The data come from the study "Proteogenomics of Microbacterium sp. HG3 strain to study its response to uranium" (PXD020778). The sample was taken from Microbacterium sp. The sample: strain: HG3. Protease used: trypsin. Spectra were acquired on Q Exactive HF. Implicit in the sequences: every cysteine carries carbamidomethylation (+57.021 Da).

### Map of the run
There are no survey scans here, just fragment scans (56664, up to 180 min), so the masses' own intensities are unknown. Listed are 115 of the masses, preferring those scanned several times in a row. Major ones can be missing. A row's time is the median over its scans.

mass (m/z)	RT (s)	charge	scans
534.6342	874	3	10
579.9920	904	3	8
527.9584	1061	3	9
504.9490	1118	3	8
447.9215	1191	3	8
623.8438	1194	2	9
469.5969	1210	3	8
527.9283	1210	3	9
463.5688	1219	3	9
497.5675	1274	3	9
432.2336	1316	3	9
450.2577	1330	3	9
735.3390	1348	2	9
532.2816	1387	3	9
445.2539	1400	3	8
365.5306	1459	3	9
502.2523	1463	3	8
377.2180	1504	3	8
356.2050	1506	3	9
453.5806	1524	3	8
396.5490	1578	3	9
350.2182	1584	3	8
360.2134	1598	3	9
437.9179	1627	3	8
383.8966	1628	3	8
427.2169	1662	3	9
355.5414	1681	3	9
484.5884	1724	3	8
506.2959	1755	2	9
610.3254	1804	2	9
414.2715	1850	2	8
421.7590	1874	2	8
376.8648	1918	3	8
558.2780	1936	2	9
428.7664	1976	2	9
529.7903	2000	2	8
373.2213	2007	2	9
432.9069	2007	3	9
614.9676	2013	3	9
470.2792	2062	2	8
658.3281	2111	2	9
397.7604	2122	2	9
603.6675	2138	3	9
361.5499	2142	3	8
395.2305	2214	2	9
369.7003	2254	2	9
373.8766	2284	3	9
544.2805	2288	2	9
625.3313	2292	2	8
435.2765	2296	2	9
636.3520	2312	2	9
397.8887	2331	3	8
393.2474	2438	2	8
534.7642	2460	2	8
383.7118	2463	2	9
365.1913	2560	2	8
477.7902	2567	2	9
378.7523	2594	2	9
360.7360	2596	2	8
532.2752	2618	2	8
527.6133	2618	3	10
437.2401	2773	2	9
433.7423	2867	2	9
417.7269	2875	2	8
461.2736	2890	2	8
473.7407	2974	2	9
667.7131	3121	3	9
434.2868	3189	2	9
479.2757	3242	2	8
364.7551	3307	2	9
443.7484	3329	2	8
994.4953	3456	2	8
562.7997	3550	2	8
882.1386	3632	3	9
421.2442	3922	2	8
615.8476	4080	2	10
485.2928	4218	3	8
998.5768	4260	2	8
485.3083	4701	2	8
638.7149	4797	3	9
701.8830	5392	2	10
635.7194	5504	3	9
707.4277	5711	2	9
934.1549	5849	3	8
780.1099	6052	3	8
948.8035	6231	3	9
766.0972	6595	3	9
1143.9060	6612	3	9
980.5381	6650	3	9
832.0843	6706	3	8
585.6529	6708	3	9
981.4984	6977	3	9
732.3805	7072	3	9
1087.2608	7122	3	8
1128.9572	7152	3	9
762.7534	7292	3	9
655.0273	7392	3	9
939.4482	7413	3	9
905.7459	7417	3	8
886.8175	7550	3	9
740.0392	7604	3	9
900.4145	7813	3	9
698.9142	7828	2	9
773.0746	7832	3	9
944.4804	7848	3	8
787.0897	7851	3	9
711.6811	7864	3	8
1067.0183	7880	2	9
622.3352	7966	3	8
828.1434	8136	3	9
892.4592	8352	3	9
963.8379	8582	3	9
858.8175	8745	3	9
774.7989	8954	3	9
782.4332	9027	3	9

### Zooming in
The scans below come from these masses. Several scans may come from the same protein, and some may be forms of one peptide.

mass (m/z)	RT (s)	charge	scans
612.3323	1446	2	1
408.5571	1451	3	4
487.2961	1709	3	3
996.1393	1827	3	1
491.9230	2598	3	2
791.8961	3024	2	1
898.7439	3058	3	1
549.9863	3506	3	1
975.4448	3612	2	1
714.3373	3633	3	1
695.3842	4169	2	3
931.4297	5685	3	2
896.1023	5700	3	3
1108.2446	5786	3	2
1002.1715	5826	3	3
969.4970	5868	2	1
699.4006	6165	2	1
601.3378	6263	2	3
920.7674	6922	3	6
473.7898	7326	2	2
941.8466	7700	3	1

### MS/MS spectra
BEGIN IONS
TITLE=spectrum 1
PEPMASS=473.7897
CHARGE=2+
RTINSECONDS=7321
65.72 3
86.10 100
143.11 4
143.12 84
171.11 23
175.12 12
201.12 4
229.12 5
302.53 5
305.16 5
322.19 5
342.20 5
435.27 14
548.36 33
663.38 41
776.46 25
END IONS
Sequence: GLLDLLFR
Confidence: almost certain, 99%
Ion assignments: y1 (175.12), y2 (322.19), y3 (435.27), y4 (548.36), y5 (663.38), y6 (776.46), b2 (171.11), y2-17 (305.16), a2 (143.12), int. LD-28 (201.12), int. LD (229.12), int. LLD (342.20), immonium L/I (86.10)

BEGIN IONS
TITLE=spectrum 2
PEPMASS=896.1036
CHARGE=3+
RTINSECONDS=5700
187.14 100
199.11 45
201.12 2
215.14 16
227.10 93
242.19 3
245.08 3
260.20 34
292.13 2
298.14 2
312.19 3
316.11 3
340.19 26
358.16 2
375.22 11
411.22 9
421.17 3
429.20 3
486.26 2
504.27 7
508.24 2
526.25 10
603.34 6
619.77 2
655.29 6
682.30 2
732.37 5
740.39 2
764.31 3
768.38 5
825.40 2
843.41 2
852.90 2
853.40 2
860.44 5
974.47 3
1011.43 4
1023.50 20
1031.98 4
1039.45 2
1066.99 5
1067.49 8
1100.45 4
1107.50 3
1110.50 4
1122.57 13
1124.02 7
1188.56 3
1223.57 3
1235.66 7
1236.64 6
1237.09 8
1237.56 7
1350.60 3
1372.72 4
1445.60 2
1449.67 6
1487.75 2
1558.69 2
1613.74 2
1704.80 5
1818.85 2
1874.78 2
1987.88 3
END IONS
Sequence: TIPEIADELGCDHLVYQEVEDLK
Confidence: almost certain, 99%
Ion assignments: y2 (260.20), y3 (375.22), y4 (504.27), y5 (603.34), y6 (732.37), y7 (860.44), y8 (1023.50), y9 (1122.57), y10 (1235.66), y11 (1372.72), y12 (1487.75), y14 (1704.80), y14(2+) (852.90), y18(2+) (1066.99), b2 (215.14), b3 (312.19), b7 (740.39), y2-18 (242.19), y4-18 (486.26), y7-17 (843.41), a2 (187.14), int. PE-28 (199.11), int. PE (227.10), int. DE (245.08), int. YQ (292.13), int. ADE (316.11), int. IPE (340.19), int. DEL (358.16), int. PEIA (411.22), int. YQE (421.17), int. EIAD (429.20), int. PEIAD (526.25), int. PEIADE (655.29), y14(2+) isotope (853.40), y18(2+) isotope (1067.49)

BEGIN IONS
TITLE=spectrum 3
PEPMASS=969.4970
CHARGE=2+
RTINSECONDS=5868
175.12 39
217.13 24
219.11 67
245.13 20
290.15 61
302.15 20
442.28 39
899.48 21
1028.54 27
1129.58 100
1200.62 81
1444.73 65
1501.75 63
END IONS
Sequence: FAAFGPFATESGAELPGIR
Confidence: highly likely, 90%
Ion assignments: y1 (175.12), y4 (442.28), y9 (899.48), y10 (1028.54), y11 (1129.58), y12 (1200.62), y14 (1444.73), y15 (1501.75), b2 (219.11), b3 (290.15), int. PF-28 (217.13), int. PF (245.13), int. FGP (302.15)

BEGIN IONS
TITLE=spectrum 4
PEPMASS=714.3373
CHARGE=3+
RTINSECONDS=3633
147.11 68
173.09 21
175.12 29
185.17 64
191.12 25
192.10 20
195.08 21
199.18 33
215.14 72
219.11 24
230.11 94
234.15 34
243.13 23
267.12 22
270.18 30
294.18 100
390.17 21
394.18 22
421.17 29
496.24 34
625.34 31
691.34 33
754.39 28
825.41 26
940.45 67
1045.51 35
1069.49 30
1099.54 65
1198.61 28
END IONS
Sequence: LEM[Oxidation]FVYTTAEDAEAEHLR
Confidence: highly likely, 90%
Ion assignments: y1 (175.12), y5 (625.34), y6 (754.39), y7 (825.41), y8 (940.45), y9 (1069.49), b2 (243.13), b3 (390.17), a2 (215.14), int. M[Oxidation]FV (394.18)

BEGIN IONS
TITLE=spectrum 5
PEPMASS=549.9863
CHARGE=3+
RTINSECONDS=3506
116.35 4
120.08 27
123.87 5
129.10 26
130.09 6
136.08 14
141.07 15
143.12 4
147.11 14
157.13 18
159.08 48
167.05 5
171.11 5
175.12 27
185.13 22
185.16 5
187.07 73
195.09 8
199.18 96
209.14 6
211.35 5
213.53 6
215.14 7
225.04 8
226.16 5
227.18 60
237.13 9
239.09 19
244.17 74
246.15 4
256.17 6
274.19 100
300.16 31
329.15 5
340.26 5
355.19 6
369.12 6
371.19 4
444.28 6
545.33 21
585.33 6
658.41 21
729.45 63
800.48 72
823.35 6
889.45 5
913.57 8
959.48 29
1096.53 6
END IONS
Sequence: ILLIVHGTESPVDVR
Confidence: almost certain, 99%
Ion assignments: y1 (175.12), y2 (274.19), y5 (585.33), y9 (959.48), y10 (1096.53), b2 (227.18), b3 (340.26), a2 (199.18)
Probably co-isolated: GEIAALTSLPK, 2+, precursor 550.32. Ions: y1 (147.11), b2 (187.07), y2 (244.17), b3 (300.16), b4 (371.19), y4 (444.28), y5 (545.33), y6 (658.41), y7 (729.45), y8 (800.48), y9 (913.57)

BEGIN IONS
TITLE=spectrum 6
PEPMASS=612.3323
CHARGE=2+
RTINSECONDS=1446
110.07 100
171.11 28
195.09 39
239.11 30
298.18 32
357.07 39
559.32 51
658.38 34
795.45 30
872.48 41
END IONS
Sequence: TPVMHVSVTPR
Confidence: highly likely, 90%
Ion assignments: y5 (559.32), y6 (658.38), y7 (795.45), b3 (298.18), a2 (171.11), immonium H (110.07)

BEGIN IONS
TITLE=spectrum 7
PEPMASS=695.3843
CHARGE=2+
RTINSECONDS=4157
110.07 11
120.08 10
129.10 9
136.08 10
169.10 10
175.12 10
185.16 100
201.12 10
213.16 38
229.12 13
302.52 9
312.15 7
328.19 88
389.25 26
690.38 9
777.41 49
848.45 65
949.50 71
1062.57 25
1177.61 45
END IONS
Sequence: VLDLTASSVDLTR
Confidence: almost certain, 99%
Ion assignments: y1 (175.12), y3 (389.25), y6 (690.38), y7 (777.41), y8 (848.45), y9 (949.50), y10 (1062.57), y11 (1177.61), b2 (213.16), b3 (328.19), a2 (185.16), int. LD-28 (201.12), int. LD (229.12)

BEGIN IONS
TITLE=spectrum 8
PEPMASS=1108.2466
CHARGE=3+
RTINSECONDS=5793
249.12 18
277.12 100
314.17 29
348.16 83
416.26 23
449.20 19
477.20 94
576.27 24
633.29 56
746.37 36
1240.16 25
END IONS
Sequence: FEAEIVGVPVGSGEVLVDEGPRPETTLEGLAR
Confidence: about even, 60%
Ion assignments: y4 (416.26), b2 (277.12), b3 (348.16), b4 (477.20), b7 (746.37), a2 (249.12), int. AEI (314.17)

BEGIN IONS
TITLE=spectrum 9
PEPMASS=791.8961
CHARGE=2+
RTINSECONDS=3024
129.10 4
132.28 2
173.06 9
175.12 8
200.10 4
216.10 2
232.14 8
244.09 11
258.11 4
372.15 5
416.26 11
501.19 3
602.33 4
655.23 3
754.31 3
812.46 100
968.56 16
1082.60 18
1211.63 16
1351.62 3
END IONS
Sequence: DGAQENGVPIADAVAR
Confidence: almost certain, 99%
Ion assignments: y1 (175.12), y4 (416.26), y6 (602.33), y8 (812.46), y10 (968.56), y11 (1082.60), y12 (1211.63), b2 (173.06), b3 (244.09), b4 (372.15), b5 (501.19), b7-17 (655.23), b8-17 (754.31), a3 (216.10), int. AQ (200.10), int. QE (258.11)

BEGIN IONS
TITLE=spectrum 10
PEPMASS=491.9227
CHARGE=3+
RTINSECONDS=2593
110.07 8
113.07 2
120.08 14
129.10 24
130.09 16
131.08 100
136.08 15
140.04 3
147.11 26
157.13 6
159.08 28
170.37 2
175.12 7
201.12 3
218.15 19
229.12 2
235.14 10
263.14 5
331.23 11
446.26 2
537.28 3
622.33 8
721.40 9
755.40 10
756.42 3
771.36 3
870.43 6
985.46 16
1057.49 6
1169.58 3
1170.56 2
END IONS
Sequence: SADDLRAEAVDIAK
Confidence: highly likely, 90%
Ion assignments: y1 (147.11), y2 (218.15), y3 (331.23), y4 (446.26), b2 (159.08), y1-18 (129.10), y1-17 (130.09), y2-17 (201.12), a2 (131.08), int. DL (229.12)

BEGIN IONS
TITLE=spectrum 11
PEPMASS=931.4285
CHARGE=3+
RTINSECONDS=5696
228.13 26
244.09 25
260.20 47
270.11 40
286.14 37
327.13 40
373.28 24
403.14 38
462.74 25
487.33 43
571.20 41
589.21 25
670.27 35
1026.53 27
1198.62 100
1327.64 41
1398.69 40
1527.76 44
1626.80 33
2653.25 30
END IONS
Sequence: ADGTEDVAIM[Oxidation]M[Oxidation]VEAEATEHSWNLIK
Confidence: highly likely, 90%
Ion assignments: y2 (260.20), y3 (373.28), y4 (487.33), y8 (1026.53), y10 (1198.62), y11 (1327.64), y12 (1398.69), y13 (1527.76), y14 (1626.80), b3 (244.09), b6 (589.21), b4-18 (327.13), b6-18 (571.20), b7-18 (670.27), int. NL (228.13), int. DVA (286.14), int. DGTE (403.14)

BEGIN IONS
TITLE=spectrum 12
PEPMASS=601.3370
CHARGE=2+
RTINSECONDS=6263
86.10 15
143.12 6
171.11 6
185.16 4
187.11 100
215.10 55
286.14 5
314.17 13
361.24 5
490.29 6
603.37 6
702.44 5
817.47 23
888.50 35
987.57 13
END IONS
Sequence: DVVADVIETLK
Confidence: almost certain, 99%
Ion assignments: y3 (361.24), y4 (490.29), y5 (603.37), y6 (702.44), y7 (817.47), y8 (888.50), y9 (987.57), b2 (215.10), b3 (314.17), a2 (187.11), int. VA-28 (143.12), int. VA (171.11), int. VAD (286.14), immonium L/I (86.10)

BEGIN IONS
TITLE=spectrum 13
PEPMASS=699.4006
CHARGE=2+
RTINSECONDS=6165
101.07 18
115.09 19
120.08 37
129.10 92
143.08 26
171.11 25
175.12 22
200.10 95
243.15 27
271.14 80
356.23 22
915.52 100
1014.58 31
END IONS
Sequence: AAGALVGDILQELK
Confidence: highly likely, 90%
Ion assignments: y8 (915.52), y9 (1014.58), b2 (143.08), b3 (200.10), b4 (271.14), y1-18 (129.10), a2 (115.09), a4 (243.15), immonium Q (101.07)

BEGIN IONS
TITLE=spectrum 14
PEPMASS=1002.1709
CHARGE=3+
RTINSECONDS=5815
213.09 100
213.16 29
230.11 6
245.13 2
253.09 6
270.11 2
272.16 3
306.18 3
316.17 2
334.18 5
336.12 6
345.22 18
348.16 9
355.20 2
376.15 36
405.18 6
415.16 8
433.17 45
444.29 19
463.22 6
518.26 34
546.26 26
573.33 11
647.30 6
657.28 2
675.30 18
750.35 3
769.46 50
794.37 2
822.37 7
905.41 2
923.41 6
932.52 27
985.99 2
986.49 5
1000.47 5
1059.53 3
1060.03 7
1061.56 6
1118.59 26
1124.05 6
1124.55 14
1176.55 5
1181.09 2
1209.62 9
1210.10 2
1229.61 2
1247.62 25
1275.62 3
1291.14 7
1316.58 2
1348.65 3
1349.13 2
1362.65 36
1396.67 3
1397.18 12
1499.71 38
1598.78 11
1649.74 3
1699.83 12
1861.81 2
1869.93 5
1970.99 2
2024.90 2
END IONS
Sequence: IVPDYGIEFTGLTVHDEGEYPVEVGIR
Confidence: almost certain, 99%
Ion assignments: y3 (345.22), y4 (444.29), y5 (573.33), y7 (769.46), y8 (932.52), y9 (1061.56), y10 (1118.59), y11 (1247.62), y12 (1362.65), y13 (1499.71), y13(2+) (750.35), y14 (1598.78), y15 (1699.83), y17 (1869.93), y18 (1970.99), y18(2+) (985.99), y19(2+) (1059.53), y20(2+) (1124.05), y25(2+) (1396.67), b2 (213.16), y11-18 (1229.61), int. PD (213.09), int. HD (253.09), int. TGL (272.16), int. YGI (334.18), int. DYG (336.12), int. PDY (376.15), int. PDYG (433.17), int. YGIE (463.22), int. PDYGI (546.26), int. PDYGIE (675.30), y18(2+) isotope (986.49), y20(2+) isotope (1124.55)

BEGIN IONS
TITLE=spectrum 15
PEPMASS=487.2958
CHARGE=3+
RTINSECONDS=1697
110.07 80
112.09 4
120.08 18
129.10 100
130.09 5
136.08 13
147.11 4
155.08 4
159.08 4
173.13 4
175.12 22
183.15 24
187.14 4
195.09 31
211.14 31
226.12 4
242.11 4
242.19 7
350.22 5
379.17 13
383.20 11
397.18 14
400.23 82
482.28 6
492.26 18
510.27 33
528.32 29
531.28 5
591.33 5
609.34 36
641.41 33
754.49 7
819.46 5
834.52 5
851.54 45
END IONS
Sequence: HGTTIVPLIKPGAR
Confidence: almost certain, 99%
Ion assignments: y1 (175.12), y4 (400.23), y5 (528.32), y6 (641.41), y7 (754.49), y8 (851.54), b2 (195.09), b4 (397.18), b5 (510.27), b6 (609.34), b8 (819.46), y4-17 (383.20), y8-17 (834.52), b4-18 (379.17), b5-18 (492.26), b6-18 (591.33), a5 (482.28), int. PG (155.08), int. GT (159.08), int. PL-28 (183.15), int. PL (211.14), int. PGA (226.12), int. IK (242.19), immonium H (110.07), immonium R-17 (112.09)

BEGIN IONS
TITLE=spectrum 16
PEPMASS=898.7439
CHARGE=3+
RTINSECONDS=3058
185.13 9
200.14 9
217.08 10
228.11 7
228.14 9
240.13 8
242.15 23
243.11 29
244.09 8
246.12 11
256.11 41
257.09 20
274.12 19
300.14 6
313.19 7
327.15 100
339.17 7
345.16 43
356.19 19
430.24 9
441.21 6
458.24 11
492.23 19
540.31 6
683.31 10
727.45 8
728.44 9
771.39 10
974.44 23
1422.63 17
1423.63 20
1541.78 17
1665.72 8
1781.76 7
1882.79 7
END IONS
Sequence: WSALQNITDQDGTEESRAAEKEES
Confidence: highly likely, 90%
Ion assignments: y4 (492.23), y12(2+) (683.31), y13 (1422.63), y15 (1665.72), b2 (274.12), b3 (345.16), b4 (458.24), y2-18 (217.08), b2-18 (256.11), b3-18 (327.15), a2 (246.12), a4 (430.24), int. AL (185.13), int. NI-28 (200.14), int. NI (228.14), int. LQ (242.15), int. QN (243.11), int. DQ (244.09), int. ALQ (313.19), int. LQN (356.19), y13 isotope (1423.63)

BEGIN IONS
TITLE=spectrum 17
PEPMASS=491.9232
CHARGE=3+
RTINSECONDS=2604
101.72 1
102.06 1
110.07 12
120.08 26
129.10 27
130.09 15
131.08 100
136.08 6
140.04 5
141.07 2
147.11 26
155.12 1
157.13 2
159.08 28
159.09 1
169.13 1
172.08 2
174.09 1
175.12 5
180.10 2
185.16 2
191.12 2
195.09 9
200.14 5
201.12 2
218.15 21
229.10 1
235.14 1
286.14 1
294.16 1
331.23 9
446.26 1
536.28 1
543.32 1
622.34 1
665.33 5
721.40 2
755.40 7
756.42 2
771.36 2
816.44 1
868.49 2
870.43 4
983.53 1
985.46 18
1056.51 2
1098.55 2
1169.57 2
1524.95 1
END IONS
Same precursor as scan 10 and at about the same time. Recurring here: that scan's b2, y1, y2, y3 and y4.
Sequence: SADDLRAEAVDIAK
Confidence: almost certain, 99%
Ion assignments: y1 (147.11), y2 (218.15), y3 (331.23), y4 (446.26), y8 (816.44), y10(2+) (543.32), b2 (159.08), y1-18 (129.10), y1-17 (130.09), y2-18 (200.14), y2-17 (201.12), b2-18 (141.07), a2 (131.08), int. AVD (286.14), immonium E (102.06)

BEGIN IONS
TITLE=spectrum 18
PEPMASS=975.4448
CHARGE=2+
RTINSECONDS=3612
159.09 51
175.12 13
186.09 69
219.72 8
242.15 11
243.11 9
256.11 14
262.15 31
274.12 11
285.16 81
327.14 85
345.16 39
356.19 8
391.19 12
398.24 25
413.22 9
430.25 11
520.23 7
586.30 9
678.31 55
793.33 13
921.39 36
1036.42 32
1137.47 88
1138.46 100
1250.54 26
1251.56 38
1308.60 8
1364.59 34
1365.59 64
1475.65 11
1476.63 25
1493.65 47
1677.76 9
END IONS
Against scan 16, the neutral mass is about 744.33 Da lighter. Shared peaks include scan 16's b2 and b3. Shifted by that mass: that scan's y15 to 921.39 (y8 here).
Sequence: WSALQNITDQDGTEESR
Confidence: almost certain, 99%
Ion assignments: y1 (175.12), y2 (262.15), y3 (391.19), y4 (520.23), y6 (678.31), y7 (793.33), y8 (921.39), y9 (1036.42), y10 (1137.47), y11 (1250.54), y12 (1364.59), b2 (274.12), b3 (345.16), b5 (586.30), b2-18 (256.11), b3-18 (327.14), int. LQ (242.15), int. QN (243.11), int. LQN (356.19), immonium W (159.09)

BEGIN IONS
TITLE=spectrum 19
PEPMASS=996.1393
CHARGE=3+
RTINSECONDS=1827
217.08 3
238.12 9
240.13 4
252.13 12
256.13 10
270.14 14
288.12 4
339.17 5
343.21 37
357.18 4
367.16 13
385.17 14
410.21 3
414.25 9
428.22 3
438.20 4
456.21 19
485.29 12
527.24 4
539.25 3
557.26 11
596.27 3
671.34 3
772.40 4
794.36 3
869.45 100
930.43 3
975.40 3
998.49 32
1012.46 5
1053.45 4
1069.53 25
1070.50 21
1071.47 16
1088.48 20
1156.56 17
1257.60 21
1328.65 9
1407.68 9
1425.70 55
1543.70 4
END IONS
Sequence: unassigned

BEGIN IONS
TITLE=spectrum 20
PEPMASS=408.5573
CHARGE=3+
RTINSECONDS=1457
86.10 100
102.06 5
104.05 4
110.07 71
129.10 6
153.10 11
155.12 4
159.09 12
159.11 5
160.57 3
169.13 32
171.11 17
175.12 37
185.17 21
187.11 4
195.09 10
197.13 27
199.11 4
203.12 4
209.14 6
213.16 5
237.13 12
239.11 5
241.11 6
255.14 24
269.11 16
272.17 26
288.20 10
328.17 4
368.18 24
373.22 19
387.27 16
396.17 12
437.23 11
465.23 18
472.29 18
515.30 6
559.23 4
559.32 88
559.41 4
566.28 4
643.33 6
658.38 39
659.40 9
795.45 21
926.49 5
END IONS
The same neutral mass as scan 6, at another charge and at about the same time. Shared peaks include that scan's y5, y6 and y7.
Sequence: TPVMHVSVTPR
Confidence: almost certain, 99%
Ion assignments: y1 (175.12), y2 (272.17), y3 (373.22), y4 (472.29), y5 (559.32), y6 (658.38), y7 (795.45), y8 (926.49), b2 (199.11), b5 (566.28), y2-17 (255.14), a2 (171.11), int. VS-28 (159.11), int. PV-28 (169.13), int. VS (187.11), int. PV (197.13), int. HV-28 (209.14), int. HV (237.13), int. MH-28 (241.11), int. MH (269.11), int. PVM (328.17), int. VMH (368.18), int. PVMH (465.23), immonium M (104.05), immonium H (110.07)

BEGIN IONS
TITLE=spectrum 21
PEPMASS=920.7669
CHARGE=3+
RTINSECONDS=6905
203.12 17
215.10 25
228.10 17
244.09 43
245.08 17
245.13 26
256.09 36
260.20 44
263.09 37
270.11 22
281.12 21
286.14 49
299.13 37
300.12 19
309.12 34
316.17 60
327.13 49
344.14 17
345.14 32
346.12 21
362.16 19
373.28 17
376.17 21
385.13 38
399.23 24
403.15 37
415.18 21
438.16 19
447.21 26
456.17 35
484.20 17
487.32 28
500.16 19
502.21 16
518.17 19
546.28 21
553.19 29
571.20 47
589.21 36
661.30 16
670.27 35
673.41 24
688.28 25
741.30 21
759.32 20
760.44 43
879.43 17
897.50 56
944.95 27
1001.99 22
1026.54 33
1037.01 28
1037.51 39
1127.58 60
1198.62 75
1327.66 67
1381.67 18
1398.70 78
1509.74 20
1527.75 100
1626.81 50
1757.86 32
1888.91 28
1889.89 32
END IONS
Relative to scan 11, this peptide measures about 31.98 Da lighter. The peaks in common include that scan's y3, y4, y8, y10, y11, y12, y13 and y14.
Sequence: ADGTEDVAIMMVEAEATEHSWNLIK
Confidence: almost certain, 99%
Ion assignments: y2 (260.20), y3 (373.28), y4 (487.32), y5 (673.41), y6 (760.44), y7 (897.50), y8 (1026.54), y9 (1127.58), y10 (1198.62), y11 (1327.66), y12 (1398.70), y13 (1527.75), y14 (1626.81), y15 (1757.86), y15(2+) (879.43), y16(2+) (944.95), y18(2+) (1037.01), b3 (244.09), b4 (345.14), b6 (589.21), b7 (688.28), b8 (759.32), y12-17 (1381.67), y13-18 (1509.74), b4-18 (327.13), b5-18 (456.17), b6-18 (571.20), b7-18 (670.27), b8-18 (741.30), int. DV (215.10), int. ED (245.08), int. IM (245.13), int. MM (263.09), int. DVA (286.14), int. AIM (316.17), int. EDV (344.14), int. TED (346.12), int. MMV (362.16), int. IMM (376.17), int. DGTE (403.15), int. EDVA (415.18), y18(2+) isotope (1037.51)

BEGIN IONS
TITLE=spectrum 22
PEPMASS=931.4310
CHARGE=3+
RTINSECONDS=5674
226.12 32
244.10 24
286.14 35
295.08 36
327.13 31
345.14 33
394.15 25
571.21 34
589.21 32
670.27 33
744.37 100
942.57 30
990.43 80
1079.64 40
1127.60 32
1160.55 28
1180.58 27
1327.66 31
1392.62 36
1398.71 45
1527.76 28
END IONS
Same precursor as scan 11 and at about the same time. The peaks in common include scan 11's b3, b6, y11, y12 and y13.
Sequence: ADGTEDVAIM[Oxidation]M[Oxidation]VEAEATEHSWNLIK
Confidence: highly likely, 90%
Ion assignments: y9 (1127.60), y11 (1327.66), y12 (1398.71), y13 (1527.76), b3 (244.10), b4 (345.14), b6 (589.21), b4-18 (327.13), b6-18 (571.21), b7-18 (670.27), int. DVA (286.14), int. M[Oxidation]M[Oxidation] (295.08), int. M[Oxidation]M[Oxidation]V (394.15)

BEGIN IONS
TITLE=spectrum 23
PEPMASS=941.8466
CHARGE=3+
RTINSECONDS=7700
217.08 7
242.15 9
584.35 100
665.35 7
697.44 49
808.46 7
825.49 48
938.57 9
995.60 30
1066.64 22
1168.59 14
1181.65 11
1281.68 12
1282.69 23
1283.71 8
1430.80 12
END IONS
Sequence: ATGPTAALLQDELLFTDAGLQLPALQR
Confidence: highly likely, 90%
Ion assignments: y5 (584.35), y6 (697.44), y7 (825.49), y8 (938.57), y9 (995.60), y10 (1066.64), y11 (1181.65), y12 (1282.69), b12 (1168.59), b13 (1281.68), y7-17 (808.46), b8-18 (665.35), int. TD (217.08), int. LQ (242.15)

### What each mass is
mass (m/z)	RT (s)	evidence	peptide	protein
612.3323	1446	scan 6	TPVMHVSVTPR	-
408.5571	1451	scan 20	TPVMHVSVTPR	-
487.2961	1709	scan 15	HGTTIVPLIKPGAR	-
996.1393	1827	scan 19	no label	-
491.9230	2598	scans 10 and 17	SADDLRAEAVDIAK	-
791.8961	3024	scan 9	DGAQENGVPIADAVAR	-
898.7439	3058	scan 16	WSALQNITDQDGTEESRAAEKEES	DUF177 domain-containing protein (A0ACD4BAP4)
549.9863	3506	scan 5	ILLIVHGTESPVDVR	-
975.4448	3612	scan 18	WSALQNITDQDGTEESR	DUF177 domain-containing protein (A0ACD4BAP4)
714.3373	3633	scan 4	LEM[Oxidation]FVYTTAEDAEAEHLR	-
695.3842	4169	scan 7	VLDLTASSVDLTR	dapE
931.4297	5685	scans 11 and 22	ADGTEDVAIM[Oxidation]M[Oxidation]VEAEATEHSWNLIK	-
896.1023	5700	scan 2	TIPEIADELGCDHLVYQEVEDLK	-
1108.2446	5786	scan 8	FEAEIVGVPVGSGEVLVDEGPRPETTLEGLAR (uncertain)	-
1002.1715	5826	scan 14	IVPDYGIEFTGLTVHDEGEYPVEVGIR	-
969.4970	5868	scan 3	FAAFGPFATESGAELPGIR	-
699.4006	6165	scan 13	AAGALVGDILQELK	-
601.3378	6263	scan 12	DVVADVIETLK	-
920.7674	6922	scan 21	ADGTEDVAIMMVEAEATEHSWNLIK	-
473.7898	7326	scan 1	GLLDLLFR	Cystathionine beta-synthase (A0AAJ5V9X9)
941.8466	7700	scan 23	ATGPTAALLQDELLFTDAGLQLPALQR	-

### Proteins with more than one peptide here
- Scans 16 and 18: 2 peptides of DUF177 domain-containing protein (NMQ05_09805, A0ACD4BAP4, Microbacterium maritypicum). These scans cover residues 159-182 of its 182 residues.